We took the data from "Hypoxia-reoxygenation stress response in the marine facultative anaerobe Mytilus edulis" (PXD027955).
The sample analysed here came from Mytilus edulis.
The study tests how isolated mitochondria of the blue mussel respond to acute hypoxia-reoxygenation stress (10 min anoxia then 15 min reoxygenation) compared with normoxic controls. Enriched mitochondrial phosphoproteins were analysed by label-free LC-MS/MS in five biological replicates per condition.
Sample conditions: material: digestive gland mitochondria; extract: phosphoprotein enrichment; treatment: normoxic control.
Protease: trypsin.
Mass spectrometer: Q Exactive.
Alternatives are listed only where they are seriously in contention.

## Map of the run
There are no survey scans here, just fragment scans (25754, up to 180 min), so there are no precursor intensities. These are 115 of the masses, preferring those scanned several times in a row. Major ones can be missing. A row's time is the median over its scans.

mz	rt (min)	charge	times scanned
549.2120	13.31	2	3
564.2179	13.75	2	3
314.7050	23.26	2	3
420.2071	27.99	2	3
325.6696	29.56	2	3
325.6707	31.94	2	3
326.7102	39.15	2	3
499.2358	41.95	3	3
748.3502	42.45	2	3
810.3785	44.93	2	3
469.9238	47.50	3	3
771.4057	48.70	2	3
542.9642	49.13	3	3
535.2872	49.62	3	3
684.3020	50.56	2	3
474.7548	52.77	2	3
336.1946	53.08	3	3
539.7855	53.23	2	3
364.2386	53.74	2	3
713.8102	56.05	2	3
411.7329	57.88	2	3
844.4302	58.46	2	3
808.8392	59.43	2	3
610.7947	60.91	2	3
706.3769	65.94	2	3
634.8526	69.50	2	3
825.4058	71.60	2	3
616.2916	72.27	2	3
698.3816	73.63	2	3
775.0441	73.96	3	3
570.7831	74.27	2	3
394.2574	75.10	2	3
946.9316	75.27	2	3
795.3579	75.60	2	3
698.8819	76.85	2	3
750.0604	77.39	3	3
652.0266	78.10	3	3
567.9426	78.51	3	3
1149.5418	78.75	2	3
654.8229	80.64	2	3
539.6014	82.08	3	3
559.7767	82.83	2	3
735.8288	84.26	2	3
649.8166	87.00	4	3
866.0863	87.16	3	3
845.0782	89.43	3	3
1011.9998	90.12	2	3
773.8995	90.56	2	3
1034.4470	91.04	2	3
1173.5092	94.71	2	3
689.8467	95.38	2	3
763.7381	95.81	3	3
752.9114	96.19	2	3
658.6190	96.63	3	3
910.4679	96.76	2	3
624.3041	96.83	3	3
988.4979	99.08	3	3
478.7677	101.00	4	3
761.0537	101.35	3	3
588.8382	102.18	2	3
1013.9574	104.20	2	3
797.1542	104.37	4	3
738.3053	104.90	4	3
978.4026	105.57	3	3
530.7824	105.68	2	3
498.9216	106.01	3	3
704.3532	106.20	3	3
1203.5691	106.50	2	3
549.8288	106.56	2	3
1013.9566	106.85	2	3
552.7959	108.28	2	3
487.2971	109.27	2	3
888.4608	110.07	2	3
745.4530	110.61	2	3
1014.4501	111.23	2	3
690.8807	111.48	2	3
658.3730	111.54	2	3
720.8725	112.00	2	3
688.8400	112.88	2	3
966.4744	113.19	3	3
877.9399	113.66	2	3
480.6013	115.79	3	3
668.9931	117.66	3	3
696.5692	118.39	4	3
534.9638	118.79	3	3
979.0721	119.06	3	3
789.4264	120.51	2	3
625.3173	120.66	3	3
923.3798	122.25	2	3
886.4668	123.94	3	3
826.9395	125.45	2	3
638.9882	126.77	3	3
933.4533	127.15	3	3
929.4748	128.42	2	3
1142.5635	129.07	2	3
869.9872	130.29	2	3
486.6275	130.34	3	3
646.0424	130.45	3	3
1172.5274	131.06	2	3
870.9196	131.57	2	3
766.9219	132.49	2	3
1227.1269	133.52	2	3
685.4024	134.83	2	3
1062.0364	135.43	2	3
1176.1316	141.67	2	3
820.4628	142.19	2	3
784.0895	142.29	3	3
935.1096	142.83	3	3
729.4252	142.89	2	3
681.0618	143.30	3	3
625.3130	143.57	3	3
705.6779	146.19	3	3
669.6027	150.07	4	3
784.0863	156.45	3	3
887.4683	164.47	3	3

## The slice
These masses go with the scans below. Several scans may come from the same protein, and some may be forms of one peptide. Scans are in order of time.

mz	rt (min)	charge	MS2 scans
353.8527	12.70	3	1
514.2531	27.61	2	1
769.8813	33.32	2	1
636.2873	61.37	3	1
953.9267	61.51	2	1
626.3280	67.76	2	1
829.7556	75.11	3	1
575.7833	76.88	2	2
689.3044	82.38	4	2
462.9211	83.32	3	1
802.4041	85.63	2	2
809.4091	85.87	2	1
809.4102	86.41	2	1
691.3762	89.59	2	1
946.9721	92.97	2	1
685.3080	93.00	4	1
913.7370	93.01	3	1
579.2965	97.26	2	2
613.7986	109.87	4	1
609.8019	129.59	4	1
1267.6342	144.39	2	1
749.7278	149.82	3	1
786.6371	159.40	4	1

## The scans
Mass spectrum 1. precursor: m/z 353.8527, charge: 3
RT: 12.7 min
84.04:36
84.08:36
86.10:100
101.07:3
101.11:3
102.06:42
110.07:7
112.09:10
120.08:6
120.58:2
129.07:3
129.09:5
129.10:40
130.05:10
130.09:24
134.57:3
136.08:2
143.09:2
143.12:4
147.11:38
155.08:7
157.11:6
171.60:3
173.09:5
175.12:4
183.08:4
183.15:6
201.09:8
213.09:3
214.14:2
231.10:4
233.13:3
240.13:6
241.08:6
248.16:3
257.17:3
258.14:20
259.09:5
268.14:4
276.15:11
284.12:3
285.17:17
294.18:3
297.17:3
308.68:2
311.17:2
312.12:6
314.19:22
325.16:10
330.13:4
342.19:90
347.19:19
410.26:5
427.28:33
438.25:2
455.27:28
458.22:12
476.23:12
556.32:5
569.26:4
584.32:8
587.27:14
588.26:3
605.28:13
Marked peaks:
84.04,imm. E-H2O
84.08,imm. K-NH3
86.10,imm. L/I
101.07,imm. Q
101.11,imm. K
102.06,imm. E
112.09,imm. R-NH3
129.10,y1-H2O
130.09,y1-NH3
134.57,b2-NH3 2+
143.09,b2 2+
147.11,y1
171.60,b3 2+
173.09,internal EA-CO
183.08,internal EA-H2O
201.09,internal EA
231.10,internal EE-CO
241.08,internal EE-H2O
257.17,a2
258.14,y2-H2O
259.09,internal EE
268.14,b2-NH3
276.15,y2
285.17,b2
312.12,internal EEA-H2O
314.19,a3
325.16,b3-NH3
330.13,internal EEA
342.19,b3
347.19,y3
427.28,a4
438.25,b4-NH3
455.27,b4
458.22,y4-H2O
476.23,y4
556.32,a5
584.32,b5
587.27,y5-H2O
605.28,y5
Best candidate: RQGLEEAEK
How sure: confident, 99%
From: F-actin cross-linking protein (MEDL_7186, A0A8S3Q5J1)

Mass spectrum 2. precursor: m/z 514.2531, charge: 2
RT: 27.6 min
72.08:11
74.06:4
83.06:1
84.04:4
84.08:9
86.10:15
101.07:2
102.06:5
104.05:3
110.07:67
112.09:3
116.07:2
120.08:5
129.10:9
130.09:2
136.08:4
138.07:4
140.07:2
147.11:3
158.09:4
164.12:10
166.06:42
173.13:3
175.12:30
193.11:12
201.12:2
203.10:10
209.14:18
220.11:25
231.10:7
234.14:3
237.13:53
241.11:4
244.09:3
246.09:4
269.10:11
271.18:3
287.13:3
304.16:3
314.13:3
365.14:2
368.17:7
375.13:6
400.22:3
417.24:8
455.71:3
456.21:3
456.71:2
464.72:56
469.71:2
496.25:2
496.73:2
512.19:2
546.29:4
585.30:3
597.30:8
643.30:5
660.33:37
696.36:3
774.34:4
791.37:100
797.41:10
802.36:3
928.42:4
Marked peaks:
72.08,imm. V
84.04,imm. E-H2O
86.10,imm. L/I
102.06,imm. E
104.05,imm. M
110.07,imm. H
112.09,imm. R-NH3
158.09,y1-NH3
175.12,y1
209.14,a2
237.13,b2
241.11,internal HM-CO
244.09,internal NE
246.09,internal MN
269.10,internal HM
287.13,y2-NH3
304.16,y2
368.17,b3
375.13,internal MNE
400.22,y3-NH3
417.24,y3
455.71,y7-H2O 2+
456.21,y7-H2O 2+ iso1
464.72,y7 2+
512.19,internal HMNE
546.29,y4
643.30,y5-NH3
660.33,y5
774.34,y6-NH3
791.37,y6
928.42,y7
Best candidate: VHMNELER
How sure: confident, 99%
From: F-actin cross-linking protein (MEDL_7186, A0A8S3Q5J1)

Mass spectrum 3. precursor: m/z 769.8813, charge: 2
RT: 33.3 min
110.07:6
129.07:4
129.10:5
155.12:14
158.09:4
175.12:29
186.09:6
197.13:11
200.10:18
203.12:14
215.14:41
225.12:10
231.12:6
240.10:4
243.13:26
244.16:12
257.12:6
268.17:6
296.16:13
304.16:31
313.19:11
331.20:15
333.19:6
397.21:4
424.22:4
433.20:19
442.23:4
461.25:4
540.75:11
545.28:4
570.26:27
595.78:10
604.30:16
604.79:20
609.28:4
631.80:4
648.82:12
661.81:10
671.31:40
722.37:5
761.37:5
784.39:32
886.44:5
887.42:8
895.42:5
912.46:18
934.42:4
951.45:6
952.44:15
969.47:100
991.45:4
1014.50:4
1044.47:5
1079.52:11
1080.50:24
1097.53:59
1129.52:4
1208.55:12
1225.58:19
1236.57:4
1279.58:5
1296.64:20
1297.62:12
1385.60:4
Marked peaks:
110.07,imm. H
158.09,y1-NH3
175.12,y1
186.09,internal QG
200.10,internal AQ
215.14,a2
225.12,b2-H2O
243.13,b2
257.12,internal QQ
296.16,b3-H2O
304.16,y2
313.19,internal LAQ
424.22,b4-H2O
433.20,y3
442.23,b4
540.75,y9-NH3 2+
570.26,y4
604.30,y10-H2O 2+
604.79,y10-NH3 2+
648.82,y11 2+
671.31,y5
761.37,parent-NH3 2+
784.39,y6
895.42,y7-NH3
912.46,y7
952.44,y8-NH3
969.47,y8
1079.52,y9-H2O
1080.50,y9-NH3
1097.53,y9
1225.58,y10
Best candidate: ELAQQGQLTHEER
How sure: confident, 99%
From: Uncharacterized protein (MEDL_300, A0A8S3PNA5)

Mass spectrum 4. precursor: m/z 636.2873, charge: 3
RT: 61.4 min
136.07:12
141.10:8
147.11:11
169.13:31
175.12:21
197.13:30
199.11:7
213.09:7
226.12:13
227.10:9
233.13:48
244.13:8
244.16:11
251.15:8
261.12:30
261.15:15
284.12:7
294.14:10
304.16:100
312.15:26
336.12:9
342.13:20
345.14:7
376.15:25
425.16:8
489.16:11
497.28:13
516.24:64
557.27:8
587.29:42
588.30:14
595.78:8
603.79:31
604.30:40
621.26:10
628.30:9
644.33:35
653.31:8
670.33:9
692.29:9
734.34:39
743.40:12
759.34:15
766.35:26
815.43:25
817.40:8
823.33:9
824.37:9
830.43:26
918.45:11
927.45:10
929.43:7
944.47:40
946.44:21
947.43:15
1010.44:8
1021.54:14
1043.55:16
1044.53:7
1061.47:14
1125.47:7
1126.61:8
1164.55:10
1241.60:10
Marked peaks:
175.12,y1
197.13,b2-CH4SO
199.11,internal PE-CO
213.09,internal DP
227.10,internal PE
233.13,a2
261.12,b2
304.16,y2
312.15,b3-CH4SO
342.13,internal DPE
376.15,b3
489.16,internal PEDM(+15.99)
516.24,y4
644.33,y5
653.31,y11 2+
743.40,y6
766.35,y13 2+
830.43,y7
927.45,y8-NH3
944.47,y8
1043.55,y9
Best candidate: M(+15.99)LDPEDM(+15.99)VNSVKPDER
How sure: confident, 99%
From: F-actin cross-linking protein (MEDL_7186, A0A8S3Q5J1)

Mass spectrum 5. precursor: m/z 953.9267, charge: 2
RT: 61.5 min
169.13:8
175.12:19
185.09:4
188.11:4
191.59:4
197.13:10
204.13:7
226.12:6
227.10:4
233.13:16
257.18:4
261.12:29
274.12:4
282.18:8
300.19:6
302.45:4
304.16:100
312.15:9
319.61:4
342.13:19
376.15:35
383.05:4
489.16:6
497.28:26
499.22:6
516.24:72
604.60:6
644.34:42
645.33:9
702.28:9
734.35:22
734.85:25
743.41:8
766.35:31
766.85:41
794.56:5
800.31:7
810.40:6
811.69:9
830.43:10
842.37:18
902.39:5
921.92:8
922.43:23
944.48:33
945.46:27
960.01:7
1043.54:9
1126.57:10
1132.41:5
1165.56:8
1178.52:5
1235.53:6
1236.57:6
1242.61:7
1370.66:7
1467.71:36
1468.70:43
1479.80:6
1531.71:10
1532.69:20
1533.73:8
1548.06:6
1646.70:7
Same neutral mass as scan 4, in a different charge state and at about the same time. Recurring here: that scan's y2, y4, y5, y6, y7, y8, y9 and y13 2+.
Marked peaks:
175.12,y1
197.13,b2-CH4SO
227.10,internal PE
233.13,a2
261.12,b2
304.16,y2
312.15,b3-CH4SO
342.13,internal DPE
376.15,b3
489.16,internal PEDM(+15.99)
499.22,y4-NH3
516.24,y4
644.34,y5
734.35,y13-CH4SO 2+
734.85,y13-CH4SO 2+ iso1
743.41,y6
766.35,y13 2+
766.85,y13 2+ iso1
800.31,b7-CH4SO
830.43,y7
921.92,parent-CH4SO 2+
944.48,y8
1043.54,y9
1126.57,y10-CH4SO
1531.71,y13
1646.70,y14
Best candidate: M(+15.99)LDPEDM(+15.99)VNSVKPDER
How sure: confident, 99%
From: F-actin cross-linking protein (MEDL_7186, A0A8S3Q5J1)

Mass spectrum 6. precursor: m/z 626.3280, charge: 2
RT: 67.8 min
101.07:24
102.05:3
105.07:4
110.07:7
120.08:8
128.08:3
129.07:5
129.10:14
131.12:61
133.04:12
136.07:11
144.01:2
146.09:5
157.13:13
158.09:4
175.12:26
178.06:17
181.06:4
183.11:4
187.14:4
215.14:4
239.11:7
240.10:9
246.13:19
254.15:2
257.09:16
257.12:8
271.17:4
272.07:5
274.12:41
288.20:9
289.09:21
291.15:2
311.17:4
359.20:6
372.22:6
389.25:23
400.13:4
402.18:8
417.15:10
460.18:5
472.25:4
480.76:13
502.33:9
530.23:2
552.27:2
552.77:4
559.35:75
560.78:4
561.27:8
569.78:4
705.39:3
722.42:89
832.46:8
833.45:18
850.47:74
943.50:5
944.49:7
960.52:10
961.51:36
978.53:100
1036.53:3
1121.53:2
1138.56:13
Marked peaks:
101.07,imm. Q
133.04,imm. C(cam)
136.07,imm. Y
158.09,y1-NH3
175.12,y1
187.14,internal LT-CO
215.14,internal LT
246.13,a2
257.12,internal QQ
271.17,y2-NH3
274.12,b2
288.20,y2
289.09,internal C(+57.02)Q
372.22,y3-NH3
389.25,y3
402.18,b3
417.15,internal C(+57.02)QQ
480.76,y8-H2O 2+
502.33,y4
530.23,b4
559.35,y5
560.78,y9-H2O 2+
561.27,y9-NH3 2+
569.78,y9 2+
705.39,y6-NH3
722.42,y6
832.46,y7-H2O
833.45,y7-NH3
850.47,y7
960.52,y8-H2O
961.51,y8-NH3
978.53,y8
1121.53,y9-NH3
1138.56,y9
Best candidate: LC(+57.02)QQYGLTLR
How sure: confident, 99%
From: F-actin cross-linking protein (MEDL_7186, A0A8S3Q5J1)

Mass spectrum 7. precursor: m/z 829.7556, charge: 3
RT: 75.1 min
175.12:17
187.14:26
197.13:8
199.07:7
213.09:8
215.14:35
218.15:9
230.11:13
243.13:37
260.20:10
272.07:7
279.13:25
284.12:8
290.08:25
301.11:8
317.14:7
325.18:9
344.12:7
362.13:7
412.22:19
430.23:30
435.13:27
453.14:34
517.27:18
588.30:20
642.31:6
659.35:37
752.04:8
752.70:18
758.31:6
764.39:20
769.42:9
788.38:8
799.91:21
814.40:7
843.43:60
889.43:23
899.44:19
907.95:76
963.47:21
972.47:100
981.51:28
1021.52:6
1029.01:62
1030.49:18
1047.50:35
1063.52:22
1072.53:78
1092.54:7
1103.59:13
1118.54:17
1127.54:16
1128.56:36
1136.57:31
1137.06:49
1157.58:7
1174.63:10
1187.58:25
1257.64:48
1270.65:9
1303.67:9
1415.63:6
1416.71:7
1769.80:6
Marked peaks:
175.12,y1
187.14,a2
197.13,b2-H2O
215.14,b2
230.11,internal TQ
243.13,internal LE
317.14,internal TQS
325.18,b3-H2O
412.22,b4-H2O
430.23,b4
517.27,y5
588.30,y6
659.35,y7
764.39,y15 2+
788.38,y8
799.91,y16 2+
843.43,y17 2+
889.43,y9
899.44,y18-NH3 2+
907.95,y18 2+
963.47,y19-H2O 2+
972.47,y19 2+
1029.01,y20 2+
1030.49,y11-NH3
1047.50,y11
1063.52,y21-H2O 2+
1072.53,y21 2+
1127.54,y22-H2O 2+
1136.57,y22 2+
1257.64,y13
Best candidate: ITQSLEESANRPISATEAAAAAER selected as M+1
How sure: probable, 90%
From: HECT-type E3 ubiquitin transferase (MEDL_43243, A0A8S3TA28)

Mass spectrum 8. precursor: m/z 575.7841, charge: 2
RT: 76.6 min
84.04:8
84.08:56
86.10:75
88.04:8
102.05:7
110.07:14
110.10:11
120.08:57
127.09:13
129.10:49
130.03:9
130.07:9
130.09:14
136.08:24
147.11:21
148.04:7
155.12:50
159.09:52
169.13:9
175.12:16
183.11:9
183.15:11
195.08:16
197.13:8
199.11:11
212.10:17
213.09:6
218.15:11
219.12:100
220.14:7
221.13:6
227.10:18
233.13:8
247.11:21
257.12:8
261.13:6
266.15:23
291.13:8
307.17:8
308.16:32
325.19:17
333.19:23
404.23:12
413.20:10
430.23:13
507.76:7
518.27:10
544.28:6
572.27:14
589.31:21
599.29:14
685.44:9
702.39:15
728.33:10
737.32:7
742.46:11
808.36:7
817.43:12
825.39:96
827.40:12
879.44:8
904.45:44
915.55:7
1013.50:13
Marked peaks:
84.08,imm. K-NH3
86.10,imm. L/I
88.04,imm. D
129.10,y1-H2O
130.09,y1-NH3
147.11,y1
159.09,imm. W
183.11,b2-CH4SO
219.12,a2
247.11,b2
257.12,internal ANA
333.19,y2
404.23,y3
518.27,y4
589.31,y5
702.39,y6
817.43,y7
904.45,y8
Best candidate: M(+15.99)VSDIANAWK
How sure: confident, 99%
From: F-actin cross-linking protein (MEDL_7186, A0A8S3Q5J1)

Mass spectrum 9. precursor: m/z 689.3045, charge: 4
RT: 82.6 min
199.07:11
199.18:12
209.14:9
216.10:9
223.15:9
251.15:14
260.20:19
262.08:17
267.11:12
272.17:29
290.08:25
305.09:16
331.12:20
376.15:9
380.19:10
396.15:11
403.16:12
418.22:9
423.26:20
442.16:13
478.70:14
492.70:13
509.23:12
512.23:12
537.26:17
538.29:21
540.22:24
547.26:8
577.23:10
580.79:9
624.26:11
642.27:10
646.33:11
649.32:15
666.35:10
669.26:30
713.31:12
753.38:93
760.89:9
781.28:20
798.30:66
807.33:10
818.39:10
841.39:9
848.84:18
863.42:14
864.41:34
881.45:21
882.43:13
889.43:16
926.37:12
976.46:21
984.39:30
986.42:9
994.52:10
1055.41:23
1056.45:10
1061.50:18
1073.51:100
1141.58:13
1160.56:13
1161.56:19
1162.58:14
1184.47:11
Marked peaks:
216.10,internal QS
223.15,internal IH-CO
251.15,internal IH
260.20,y2
262.08,a2
267.11,internal HE
290.08,b2
331.12,internal SQD
376.15,internal DM(+15.99)L
380.19,internal EIH
396.15,internal HEE
403.16,b3
423.26,y3
492.70,b7 2+
509.23,internal EIHE
512.23,a4
538.29,y4
540.22,b4
649.32,y5-NH3
666.35,y5
669.26,b5
753.38,y6
798.30,b6
807.33,b13 2+
841.39,y14-H2O 2+
863.42,y7-H2O
864.41,y7-NH3
984.39,b7
994.52,y8
1055.41,b8
1184.47,b9
Best candidate: C(+57.02)EIHEEWAEGKEDM(+15.99)LQSQDYLK
How sure: confident, 99%
From: F-actin cross-linking protein (MEDL_7186, A0A8S3Q5J1)

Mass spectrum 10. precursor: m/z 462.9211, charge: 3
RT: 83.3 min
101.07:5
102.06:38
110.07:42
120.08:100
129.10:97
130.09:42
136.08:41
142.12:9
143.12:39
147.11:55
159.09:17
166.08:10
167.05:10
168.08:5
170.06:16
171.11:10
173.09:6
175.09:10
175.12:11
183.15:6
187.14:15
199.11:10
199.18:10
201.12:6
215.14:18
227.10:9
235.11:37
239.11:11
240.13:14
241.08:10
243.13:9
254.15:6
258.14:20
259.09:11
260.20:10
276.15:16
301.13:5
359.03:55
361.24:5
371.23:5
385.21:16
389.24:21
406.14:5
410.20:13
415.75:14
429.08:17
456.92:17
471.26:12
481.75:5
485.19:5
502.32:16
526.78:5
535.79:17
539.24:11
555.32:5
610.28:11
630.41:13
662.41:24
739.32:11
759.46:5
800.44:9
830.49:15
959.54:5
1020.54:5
Marked peaks:
101.07,a1
102.06,imm. E
129.10,y1-H2O
130.09,y1-NH3
147.11,y1
168.08,b2-H2O
258.14,y2-H2O
276.15,y2
371.23,y3-H2O
389.24,y3
410.20,b4-H2O
415.75,y7 2+
456.92,parent-H2O 3+
471.26,y8-H2O 2+
502.32,y4
535.79,y9-H2O 2+
539.24,b5-H2O
610.28,b6-H2O
630.41,y5
739.32,b7-H2O
759.46,y6
830.49,y7
959.54,y8
Best candidate: QGLEEAEKILEK
How sure: confident, 99%
From: F-actin cross-linking protein (MEDL_7186, A0A8S3Q5J1)

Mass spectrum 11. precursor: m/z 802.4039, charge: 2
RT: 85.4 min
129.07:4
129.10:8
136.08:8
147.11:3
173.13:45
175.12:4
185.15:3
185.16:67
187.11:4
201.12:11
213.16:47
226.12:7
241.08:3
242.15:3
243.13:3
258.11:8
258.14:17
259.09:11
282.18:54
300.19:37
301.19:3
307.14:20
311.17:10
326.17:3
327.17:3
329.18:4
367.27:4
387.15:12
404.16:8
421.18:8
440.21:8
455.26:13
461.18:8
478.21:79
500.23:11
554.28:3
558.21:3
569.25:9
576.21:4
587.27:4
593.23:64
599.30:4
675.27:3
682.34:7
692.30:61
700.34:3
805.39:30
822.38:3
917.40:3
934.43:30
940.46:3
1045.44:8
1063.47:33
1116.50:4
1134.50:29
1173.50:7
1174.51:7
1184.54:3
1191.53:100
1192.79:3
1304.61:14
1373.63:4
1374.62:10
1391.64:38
Marked peaks:
129.07,internal GA
129.10,y1-H2O
147.11,y1
173.13,internal SI-CO
185.16,a2
187.11,internal VS
201.12,internal SI
213.16,b2
241.08,internal EE-H2O
242.15,internal IGA
243.13,internal EI
258.11,internal GAE
258.14,internal SIG
259.09,internal EE
282.18,b3-H2O
300.19,b3
307.14,y2
329.18,internal SIGA
387.15,internal GAEE
404.16,y3-NH3
421.18,y3
461.18,y4-NH3
478.21,y4
576.21,y5-NH3
587.27,y11-H2O 2+
593.23,y5
675.27,y6-NH3
692.30,y6
805.39,y7
917.40,y8-NH3
934.43,y8
1063.47,y9
1116.50,y10-H2O
1134.50,y10
1174.51,y11-NH3
1191.53,y11
1304.61,y12
1373.63,y13-H2O
1374.62,y13-NH3
1391.64,y13
Best candidate: LVSIGAEEIVDGNC(+57.02)K
How sure: confident, 99%
From: F-actin cross-linking protein (MEDL_7186, A0A8S3Q5J1)

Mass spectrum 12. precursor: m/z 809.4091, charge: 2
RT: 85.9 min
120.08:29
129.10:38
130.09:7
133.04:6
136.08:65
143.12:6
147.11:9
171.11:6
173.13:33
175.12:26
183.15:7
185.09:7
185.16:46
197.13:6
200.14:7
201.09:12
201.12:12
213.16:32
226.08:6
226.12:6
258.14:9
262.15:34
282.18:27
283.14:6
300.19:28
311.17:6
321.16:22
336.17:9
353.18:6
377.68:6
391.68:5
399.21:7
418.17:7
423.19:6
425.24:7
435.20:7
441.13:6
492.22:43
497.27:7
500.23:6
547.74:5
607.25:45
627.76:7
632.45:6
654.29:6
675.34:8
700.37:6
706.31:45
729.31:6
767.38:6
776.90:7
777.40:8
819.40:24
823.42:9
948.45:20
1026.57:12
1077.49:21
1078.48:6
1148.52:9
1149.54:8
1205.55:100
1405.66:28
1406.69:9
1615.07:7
Against scan 11, this peptide measures about 14.01 Da heavier. The peaks in common include scan 11's b2, b3 and y1. Moved by the same mass: scan 11's y2 to 321.16, y3 to 435.20, y4 to 492.22, y5 to 607.25, y6 to 706.31.
Marked peaks:
129.10,y1-H2O
130.09,y1-NH3
143.12,internal IG-CO
147.11,y1
171.11,internal IG
173.13,internal SI-CO
185.16,a2
201.09,internal AE
201.12,internal SI
213.16,b2
258.14,internal SIG
282.18,b3-H2O
300.19,b3
321.16,y2
418.17,y3-NH3
435.20,y3
492.22,y4
607.25,y5
706.31,y6
819.40,y7
948.45,y8
1077.49,y9
1148.52,y10
1205.55,y11
1405.66,y13
Best candidate: LVSIGAEEIVDGNC(+71.04)K
How sure: probable, 90%
From: F-actin cross-linking protein (MEDL_7186, A0A8S3Q5J1)

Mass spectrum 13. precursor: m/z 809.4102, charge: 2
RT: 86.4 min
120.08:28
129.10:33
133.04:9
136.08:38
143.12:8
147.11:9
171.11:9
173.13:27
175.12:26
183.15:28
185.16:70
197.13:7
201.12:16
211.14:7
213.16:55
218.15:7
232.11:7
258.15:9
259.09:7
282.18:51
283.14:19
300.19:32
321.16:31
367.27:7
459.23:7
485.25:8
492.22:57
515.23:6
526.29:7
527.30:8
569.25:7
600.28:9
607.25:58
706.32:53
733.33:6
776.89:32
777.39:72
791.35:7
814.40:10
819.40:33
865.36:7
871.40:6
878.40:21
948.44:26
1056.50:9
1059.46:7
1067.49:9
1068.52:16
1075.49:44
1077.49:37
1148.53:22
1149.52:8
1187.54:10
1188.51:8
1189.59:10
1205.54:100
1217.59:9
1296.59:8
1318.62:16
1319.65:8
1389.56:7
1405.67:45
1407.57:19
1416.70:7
The same precursor as scan 12. Shared peaks include scan 12's y5, y6, y7, y8, y9, y10, y11 and y13.
Marked peaks:
129.10,y1-H2O
143.12,internal IG-CO
147.11,y1
171.11,internal IG
173.13,internal SI-CO
185.16,a2
201.12,internal SI
213.16,b2
258.15,internal SIG
259.09,internal EE
282.18,b3-H2O
300.19,b3
321.16,y2
492.22,y4
607.25,y5
706.32,y6
819.40,y7
948.44,y8
1077.49,y9
1148.53,y10
1187.54,y11-H2O
1188.51,y11-NH3
1205.54,y11
1318.62,y12
1405.67,y13
Best candidate: LVSIGAEEIVDGNC(+71.04)K
How sure: likely, 75%
Also possible: something unlisted - unlikely, 25%
From: F-actin cross-linking protein (MEDL_7186, A0A8S3Q5J1), if the peptide is right

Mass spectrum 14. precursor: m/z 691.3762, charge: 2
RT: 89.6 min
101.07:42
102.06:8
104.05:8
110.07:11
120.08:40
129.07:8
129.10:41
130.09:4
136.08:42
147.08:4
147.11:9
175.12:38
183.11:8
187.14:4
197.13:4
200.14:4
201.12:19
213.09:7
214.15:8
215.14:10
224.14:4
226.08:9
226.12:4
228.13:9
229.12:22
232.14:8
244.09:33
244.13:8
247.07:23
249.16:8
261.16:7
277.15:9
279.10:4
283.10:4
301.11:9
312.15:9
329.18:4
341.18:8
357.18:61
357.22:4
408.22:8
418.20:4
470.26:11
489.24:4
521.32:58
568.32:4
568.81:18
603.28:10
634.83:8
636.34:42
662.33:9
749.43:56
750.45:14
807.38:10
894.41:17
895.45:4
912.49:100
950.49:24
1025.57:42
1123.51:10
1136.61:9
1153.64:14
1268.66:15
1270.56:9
Marked peaks:
101.07,imm. Q
120.08,imm. F
136.08,imm. Y
175.12,y1
200.14,internal AK
201.12,a2
229.12,b2
244.09,internal DQ
249.16,internal LY-CO
277.15,internal LY
329.18,a3
357.18,b3
357.22,y3-NH3
470.26,b4
521.32,y4
568.32,y9-H2O 2+
568.81,y9-NH3 2+
634.83,y10 2+
636.34,y5
749.43,y6
912.49,y7
1025.57,y8
1136.61,y9-NH3
1153.64,y9
1268.66,y10
Best candidate: IDQLYLDFAKR
How sure: confident, 99%
From: F-actin cross-linking protein (MEDL_7186, A0A8S3Q5J1)

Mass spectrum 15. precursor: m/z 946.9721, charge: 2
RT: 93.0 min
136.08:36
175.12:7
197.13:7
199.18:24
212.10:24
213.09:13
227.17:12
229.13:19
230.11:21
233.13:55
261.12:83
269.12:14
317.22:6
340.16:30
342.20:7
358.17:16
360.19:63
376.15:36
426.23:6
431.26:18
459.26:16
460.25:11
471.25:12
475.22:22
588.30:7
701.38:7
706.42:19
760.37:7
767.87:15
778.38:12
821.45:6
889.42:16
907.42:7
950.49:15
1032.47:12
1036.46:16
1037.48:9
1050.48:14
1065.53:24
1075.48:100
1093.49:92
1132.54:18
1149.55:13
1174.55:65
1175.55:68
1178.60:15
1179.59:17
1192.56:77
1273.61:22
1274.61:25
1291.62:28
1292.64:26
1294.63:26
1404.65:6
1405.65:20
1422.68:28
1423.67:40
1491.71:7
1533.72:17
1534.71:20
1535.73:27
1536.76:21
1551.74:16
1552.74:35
Marked peaks:
212.10,b3-H2O
230.11,b3
317.22,y3
340.16,b4-H2O
358.17,b4
431.26,y4
471.25,b5
706.42,y6
821.45,y7
950.49,y8
1065.53,y9
1178.60,y10
1404.65,y12-H2O
1405.65,y12-NH3
1422.68,y12
1535.73,y13
Best candidate: AGTQIEDIDEDFKNGLK
How sure: probable, 90%
From: F-actin cross-linking protein (MEDL_7186, A0A8S3Q5J1)

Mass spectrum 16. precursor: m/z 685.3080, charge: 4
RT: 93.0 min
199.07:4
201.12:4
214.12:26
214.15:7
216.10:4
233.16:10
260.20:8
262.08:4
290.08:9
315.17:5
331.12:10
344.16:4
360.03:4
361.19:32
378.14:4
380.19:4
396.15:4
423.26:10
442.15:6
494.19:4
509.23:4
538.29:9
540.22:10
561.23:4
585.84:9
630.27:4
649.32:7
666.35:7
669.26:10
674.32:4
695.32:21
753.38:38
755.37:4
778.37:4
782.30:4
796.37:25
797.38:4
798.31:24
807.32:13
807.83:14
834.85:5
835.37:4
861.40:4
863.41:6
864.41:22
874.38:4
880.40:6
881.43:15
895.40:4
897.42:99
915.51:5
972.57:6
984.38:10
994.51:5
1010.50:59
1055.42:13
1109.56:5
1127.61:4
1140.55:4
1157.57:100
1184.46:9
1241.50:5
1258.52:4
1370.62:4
Compared with scan 9, the neutral mass is about 15.99 Da lighter. The peaks in common include that scan's b9, b13 2+, y2, y3, y4, y5, y6 and y8.
Marked peaks:
260.20,y2
262.08,a2
290.08,b2
315.17,internal EGK
331.12,internal SQD
344.16,internal QSQ
378.14,internal HEE-H2O
380.19,internal EIH
396.15,internal HEE
423.26,y3
494.19,internal SQDY
509.23,internal EIHE
538.29,y4
540.22,b4
649.32,y5-NH3
666.35,y5
669.26,b5
753.38,y6
798.31,b6
807.32,b13 2+
807.83,b13 2+ iso1
863.41,y7-H2O
864.41,y7-NH3
881.43,y7
984.38,b7
994.51,y8
1055.42,b8
1184.46,b9
1241.50,b10
Best candidate: C(+57.02)EIHEEWAEGKEDMLQSQDYLK
How sure: confident, 99%
From: F-actin cross-linking protein (MEDL_7186, A0A8S3Q5J1)
Another precursor seems to contribute: NVFITTGNWYR (2+), giving b2 214.12, b3 361.19, y5 695.32, y6 796.37, y7 897.42, y8 1010.50, y9 1157.57

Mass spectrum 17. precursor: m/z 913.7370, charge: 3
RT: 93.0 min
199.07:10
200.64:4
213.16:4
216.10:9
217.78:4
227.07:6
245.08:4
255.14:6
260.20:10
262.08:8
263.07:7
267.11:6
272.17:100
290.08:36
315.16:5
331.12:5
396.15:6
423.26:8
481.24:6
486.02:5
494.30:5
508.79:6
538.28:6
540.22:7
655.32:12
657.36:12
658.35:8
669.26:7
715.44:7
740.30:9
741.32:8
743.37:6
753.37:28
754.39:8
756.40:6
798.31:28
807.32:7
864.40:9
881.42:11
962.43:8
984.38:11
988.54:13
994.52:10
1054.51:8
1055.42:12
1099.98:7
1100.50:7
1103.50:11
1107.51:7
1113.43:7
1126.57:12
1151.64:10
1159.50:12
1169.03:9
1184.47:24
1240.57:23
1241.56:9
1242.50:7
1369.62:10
Marked peaks:
216.10,internal QS
245.08,internal ED
260.20,y2
262.08,a2
267.11,internal HE
290.08,b2
315.16,internal EGK
331.12,internal SQD
396.15,internal HEE
423.26,y3
538.28,y4
540.22,b4
669.26,b5
753.37,y6
798.31,b6
807.32,b13 2+
864.40,y7-NH3
881.42,y7
962.43,y16-NH3 2+
984.38,b7
994.52,y8
1055.42,b8
1099.98,y18 2+
1159.50,y19-H2O 2+
1184.47,b9
1240.57,y10
1369.62,y11
Best candidate: C(+57.02)EIHEEWAEGKEDMLQSQDYLK selected as M+1
How sure: confident, 99%
From: F-actin cross-linking protein (MEDL_7186, A0A8S3Q5J1)

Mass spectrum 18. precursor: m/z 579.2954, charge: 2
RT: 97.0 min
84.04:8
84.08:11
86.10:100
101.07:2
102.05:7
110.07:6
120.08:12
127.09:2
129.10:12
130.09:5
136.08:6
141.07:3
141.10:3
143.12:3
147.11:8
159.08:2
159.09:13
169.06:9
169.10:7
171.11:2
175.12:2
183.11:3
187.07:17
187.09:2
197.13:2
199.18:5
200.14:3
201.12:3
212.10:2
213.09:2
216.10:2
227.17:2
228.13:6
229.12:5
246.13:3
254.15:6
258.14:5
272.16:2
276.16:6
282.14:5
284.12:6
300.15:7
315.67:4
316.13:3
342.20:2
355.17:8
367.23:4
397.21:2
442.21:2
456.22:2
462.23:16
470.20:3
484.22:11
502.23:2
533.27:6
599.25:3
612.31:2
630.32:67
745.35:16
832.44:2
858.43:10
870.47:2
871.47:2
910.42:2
Marked peaks:
84.04,imm. E-H2O
84.08,imm. K-NH3
86.10,imm. L/I
102.05,a1
129.10,y1-H2O
130.09,y1-NH3
141.10,internal PA-CO
143.12,internal GL-CO
147.11,y1
159.08,a2
159.09,imm. W
169.06,b2-H2O
169.10,internal PA
171.11,internal GL
187.07,b2
199.18,internal LL-CO
201.12,internal LD-CO
213.09,internal DP
227.17,internal LL
229.12,internal LD
258.14,y2-H2O
272.16,a3
276.16,y2
282.14,b3-H2O
284.12,internal DPA
300.15,b3
315.67,y5 2+
316.13,internal WE
342.20,internal LLD
355.17,internal PAW
397.21,internal LDPA
462.23,y3
470.20,internal DPAW
484.22,internal PAWE
533.27,y4
612.31,y5-H2O
630.32,y5
745.35,y6
858.43,y7
Best candidate: EGLLDPAWEK
How sure: confident, 99%
From: F-actin cross-linking protein (MEDL_7186, A0A8S3Q5J1)

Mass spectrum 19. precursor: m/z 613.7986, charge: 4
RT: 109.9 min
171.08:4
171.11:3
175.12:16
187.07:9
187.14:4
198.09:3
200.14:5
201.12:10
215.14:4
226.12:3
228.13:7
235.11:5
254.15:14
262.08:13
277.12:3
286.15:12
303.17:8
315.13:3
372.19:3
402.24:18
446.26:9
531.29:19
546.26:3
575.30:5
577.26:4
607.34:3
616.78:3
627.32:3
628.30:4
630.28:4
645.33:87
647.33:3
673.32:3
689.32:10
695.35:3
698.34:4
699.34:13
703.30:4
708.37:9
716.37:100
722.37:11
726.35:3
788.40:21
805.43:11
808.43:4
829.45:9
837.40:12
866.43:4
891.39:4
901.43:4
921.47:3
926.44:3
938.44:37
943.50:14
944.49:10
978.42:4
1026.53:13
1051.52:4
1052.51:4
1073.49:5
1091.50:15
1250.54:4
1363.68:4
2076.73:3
Marked peaks:
171.11,internal LG
175.12,y1
187.07,internal GE
187.14,internal TL-CO
200.14,internal NL-CO
201.12,internal SI
215.14,internal TL
228.13,internal NL
254.15,b3-H2O
262.08,internal M(+15.99)N
277.12,internal EF
286.15,y2-NH3
303.17,y2
315.13,internal ANE
402.24,y3
531.29,y4
616.78,b12-NH3 2+
627.32,y5-H2O
628.30,y5-NH3
645.33,y5
673.32,b13-NH3 2+
699.34,y6-NH3
716.37,y6
829.45,y7
943.50,y8
1026.53,y9-CH4SO
1073.49,y9-NH3
Best candidate: GTLGEADKEFNSIM(+15.99)NLANEVQR
How sure: probable, 90%
From: F-actin cross-linking protein (MEDL_7186, A0A8S3Q5J1)

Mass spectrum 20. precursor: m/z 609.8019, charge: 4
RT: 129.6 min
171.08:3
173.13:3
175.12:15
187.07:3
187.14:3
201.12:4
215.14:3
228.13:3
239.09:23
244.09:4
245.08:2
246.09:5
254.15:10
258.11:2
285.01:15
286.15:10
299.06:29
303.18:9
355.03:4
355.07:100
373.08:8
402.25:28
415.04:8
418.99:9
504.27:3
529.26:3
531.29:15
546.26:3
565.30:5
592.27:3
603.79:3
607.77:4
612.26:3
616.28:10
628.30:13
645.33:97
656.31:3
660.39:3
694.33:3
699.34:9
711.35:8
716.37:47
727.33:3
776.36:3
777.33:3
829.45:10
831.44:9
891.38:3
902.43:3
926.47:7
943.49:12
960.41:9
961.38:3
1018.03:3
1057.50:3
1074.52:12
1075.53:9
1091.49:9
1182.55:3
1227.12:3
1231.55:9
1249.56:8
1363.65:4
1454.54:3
Relative to scan 19, the neutral mass is about 15.99 Da lighter. Recurring here: that scan's y1, y2, y3, y4, y5, y6, y7 and y8.
Marked peaks:
173.13,internal SI-CO
175.12,y1
187.07,internal GE
187.14,internal TL-CO
201.12,internal SI
215.14,internal TL
228.13,internal NL
244.09,internal NE
246.09,internal MN
254.15,b3-H2O
258.11,internal GEA
286.15,y2-NH3
303.18,y2
402.25,y3
529.26,b6
531.29,y4
616.28,b12-H2O 2+
628.30,y5-NH3
645.33,y5
699.34,y6-NH3
716.37,y6
829.45,y7
926.47,y8-NH3
943.49,y8
1057.50,y9-NH3
1074.52,y9
1231.55,b12-H2O
1249.56,b12
Best candidate: GTLGEADKEFNSIMNLANEVQR
How sure: confident, 99%
From: F-actin cross-linking protein (MEDL_7186, A0A8S3Q5J1)

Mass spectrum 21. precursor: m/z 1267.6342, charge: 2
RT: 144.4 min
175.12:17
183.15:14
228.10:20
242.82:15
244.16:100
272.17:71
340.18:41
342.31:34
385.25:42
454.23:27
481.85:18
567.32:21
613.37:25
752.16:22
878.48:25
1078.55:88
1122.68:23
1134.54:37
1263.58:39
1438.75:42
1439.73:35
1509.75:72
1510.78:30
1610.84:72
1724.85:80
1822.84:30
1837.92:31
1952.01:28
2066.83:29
Marked peaks:
175.12,y1
272.17,y2
340.18,internal PLE
385.25,y3
454.23,b4
567.32,internal PLENL
613.37,y5
878.48,y7
1078.55,y9
1438.75,y12
1509.75,y13
1610.84,y14
1724.85,y15
1837.92,y16
1952.01,y17
Best candidate: ENPLENLNTAFNVAEQHLDIPR
How sure: confident, 99%
From: F-actin cross-linking protein (MEDL_7186, A0A8S3Q5J1)

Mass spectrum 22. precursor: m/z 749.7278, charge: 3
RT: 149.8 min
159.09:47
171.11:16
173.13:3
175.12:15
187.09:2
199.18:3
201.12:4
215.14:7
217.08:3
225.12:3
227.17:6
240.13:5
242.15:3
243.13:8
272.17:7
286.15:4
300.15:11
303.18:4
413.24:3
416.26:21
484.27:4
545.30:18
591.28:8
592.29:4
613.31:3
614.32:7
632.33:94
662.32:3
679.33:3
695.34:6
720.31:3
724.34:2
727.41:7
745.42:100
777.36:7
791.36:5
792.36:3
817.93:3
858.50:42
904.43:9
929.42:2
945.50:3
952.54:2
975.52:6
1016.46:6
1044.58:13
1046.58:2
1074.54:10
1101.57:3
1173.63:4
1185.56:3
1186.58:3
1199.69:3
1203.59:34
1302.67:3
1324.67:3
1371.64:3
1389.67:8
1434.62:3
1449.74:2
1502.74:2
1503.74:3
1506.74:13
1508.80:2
Marked peaks:
159.09,imm. W
171.11,b2
173.13,internal LS-CO
175.12,y1
199.18,internal LL-CO
201.12,internal LS
215.14,internal LE-CO
217.08,internal SE
225.12,internal LE-H2O
227.17,internal LL
242.15,internal LQ
243.13,internal LE
286.15,y2-NH3
300.15,b3
303.18,y2
413.24,b4
416.26,y3
484.27,b5
545.30,y4
613.31,b6
614.32,y5-H2O
632.33,y5
695.34,b12 2+
727.41,y6-H2O
745.42,y6
817.93,y13 2+
858.50,y7
945.50,b9
1044.58,y8
1074.54,b10
1173.63,y9
1185.56,b11-H2O
1203.59,b11
1302.67,y10
1371.64,b12-H2O
1389.67,b12
1449.74,y11
1502.74,b13
1503.74,b13 iso1
1506.74,y12
Best candidate: GLELAEKGFEEWLLSELQR
How sure: confident, 99%
From: F-actin cross-linking protein (MEDL_7186, A0A8S3Q5J1)

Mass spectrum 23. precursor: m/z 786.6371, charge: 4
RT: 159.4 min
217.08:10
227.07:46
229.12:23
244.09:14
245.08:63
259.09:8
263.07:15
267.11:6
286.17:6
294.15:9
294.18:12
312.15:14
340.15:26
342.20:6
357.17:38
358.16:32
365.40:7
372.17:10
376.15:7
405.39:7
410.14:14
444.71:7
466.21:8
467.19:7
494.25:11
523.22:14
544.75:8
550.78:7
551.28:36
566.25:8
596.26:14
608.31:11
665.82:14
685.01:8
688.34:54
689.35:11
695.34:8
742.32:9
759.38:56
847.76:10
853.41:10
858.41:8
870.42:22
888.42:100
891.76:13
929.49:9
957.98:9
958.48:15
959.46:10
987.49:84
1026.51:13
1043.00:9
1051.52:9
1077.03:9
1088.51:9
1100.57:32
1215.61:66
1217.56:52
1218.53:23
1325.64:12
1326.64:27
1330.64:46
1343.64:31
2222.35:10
Marked peaks:
217.08,a2
227.07,b2-H2O
229.12,internal DL
244.09,internal QD
245.08,b2
259.09,internal EE
263.07,internal DM(+15.99)
294.18,y2
340.15,b3-H2O
342.20,internal DLL
357.17,internal IQD
358.16,b3
372.17,internal IEE
376.15,internal LDM(+15.99)
410.14,internal DM(+15.99)F
444.71,y7 2+
466.21,internal AHEQ
467.19,internal EAHE
494.25,y8 2+
523.22,internal LDM(+15.99)F
550.78,y9 2+
551.28,y4
608.31,y10 2+
688.34,y5
759.38,y6
853.41,y21 3+
870.42,y7-H2O
888.42,y7
891.76,y22 3+
957.98,y16 2+
958.48,y16 2+ iso1
987.49,y8
1026.51,y17 2+
1100.57,y9
1215.61,y10
1325.64,y11-H2O
1326.64,y11-NH3
1343.64,y11
Best candidate: EDLLDM(+15.99)FIVHSIEEIQDLVEAHEQFK
How sure: confident, 99%
From: F-actin cross-linking protein (MEDL_7186, A0A8S3Q5J1)

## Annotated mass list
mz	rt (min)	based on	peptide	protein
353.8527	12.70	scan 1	RQGLEEAEK	F-actin cross-linking protein (A0A8S3Q5J1)
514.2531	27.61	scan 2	VHMNELER	F-actin cross-linking protein (A0A8S3Q5J1)
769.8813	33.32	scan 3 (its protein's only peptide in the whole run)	ELAQQGQLTHEER	Uncharacterized protein (A0A8S3PNA5) (rests on one peptide)
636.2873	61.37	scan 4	M(+15.99)LDPEDM(+15.99)VNSVKPDER	F-actin cross-linking protein (A0A8S3Q5J1)
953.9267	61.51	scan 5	M(+15.99)LDPEDM(+15.99)VNSVKPDER	F-actin cross-linking protein (A0A8S3Q5J1)
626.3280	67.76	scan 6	LC(+57.02)QQYGLTLR	F-actin cross-linking protein (A0A8S3Q5J1)
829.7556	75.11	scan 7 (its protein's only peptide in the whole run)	ITQSLEESANRPISATEAAAAAER selected as M+1	HECT-type E3 ubiquitin transferase (A0A8S3TA28) (rests on one peptide)
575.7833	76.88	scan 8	M(+15.99)VSDIANAWK	F-actin cross-linking protein (A0A8S3Q5J1)
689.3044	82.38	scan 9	C(+57.02)EIHEEWAEGKEDM(+15.99)LQSQDYLK	F-actin cross-linking protein (A0A8S3Q5J1)
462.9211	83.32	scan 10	QGLEEAEKILEK	F-actin cross-linking protein (A0A8S3Q5J1)
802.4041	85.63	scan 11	LVSIGAEEIVDGNC(+57.02)K	F-actin cross-linking protein (A0A8S3Q5J1)
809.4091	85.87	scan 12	LVSIGAEEIVDGNC(+71.04)K	F-actin cross-linking protein (A0A8S3Q5J1)
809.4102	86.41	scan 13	LVSIGAEEIVDGNC(+71.04)K (uncertain)	F-actin cross-linking protein (A0A8S3Q5J1), if the peptide is right
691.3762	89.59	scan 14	IDQLYLDFAKR	F-actin cross-linking protein (A0A8S3Q5J1)
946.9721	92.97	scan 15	AGTQIEDIDEDFKNGLK	F-actin cross-linking protein (A0A8S3Q5J1)
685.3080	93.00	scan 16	C(+57.02)EIHEEWAEGKEDMLQSQDYLK	F-actin cross-linking protein (A0A8S3Q5J1)
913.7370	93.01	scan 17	C(+57.02)EIHEEWAEGKEDMLQSQDYLK selected as M+1	F-actin cross-linking protein (A0A8S3Q5J1)
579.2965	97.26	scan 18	EGLLDPAWEK	F-actin cross-linking protein (A0A8S3Q5J1)
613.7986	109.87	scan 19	GTLGEADKEFNSIM(+15.99)NLANEVQR	F-actin cross-linking protein (A0A8S3Q5J1)
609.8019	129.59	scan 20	GTLGEADKEFNSIMNLANEVQR	F-actin cross-linking protein (A0A8S3Q5J1)
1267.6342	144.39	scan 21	ENPLENLNTAFNVAEQHLDIPR	F-actin cross-linking protein (A0A8S3Q5J1)
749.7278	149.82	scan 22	GLELAEKGFEEWLLSELQR	F-actin cross-linking protein (A0A8S3Q5J1)
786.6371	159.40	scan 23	EDLLDM(+15.99)FIVHSIEEIQDLVEAHEQFK	F-actin cross-linking protein (A0A8S3Q5J1)

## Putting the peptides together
- Scans 1, 2, 4, 5, 6, 8, 9, 10, 11, 12, 14, 15, 16, 17, 18, 19, 20, 21, 22 and 23: 15 peptides of F-actin cross-linking protein (MEDL_7186, A0A8S3Q5J1). These scans cover residues 19-28, 45-61, 104-118, 196-233, 357-385, 400-421, 491-514, 527-584 and 679-686 of its 888 residues. Scan 13 may belong here too.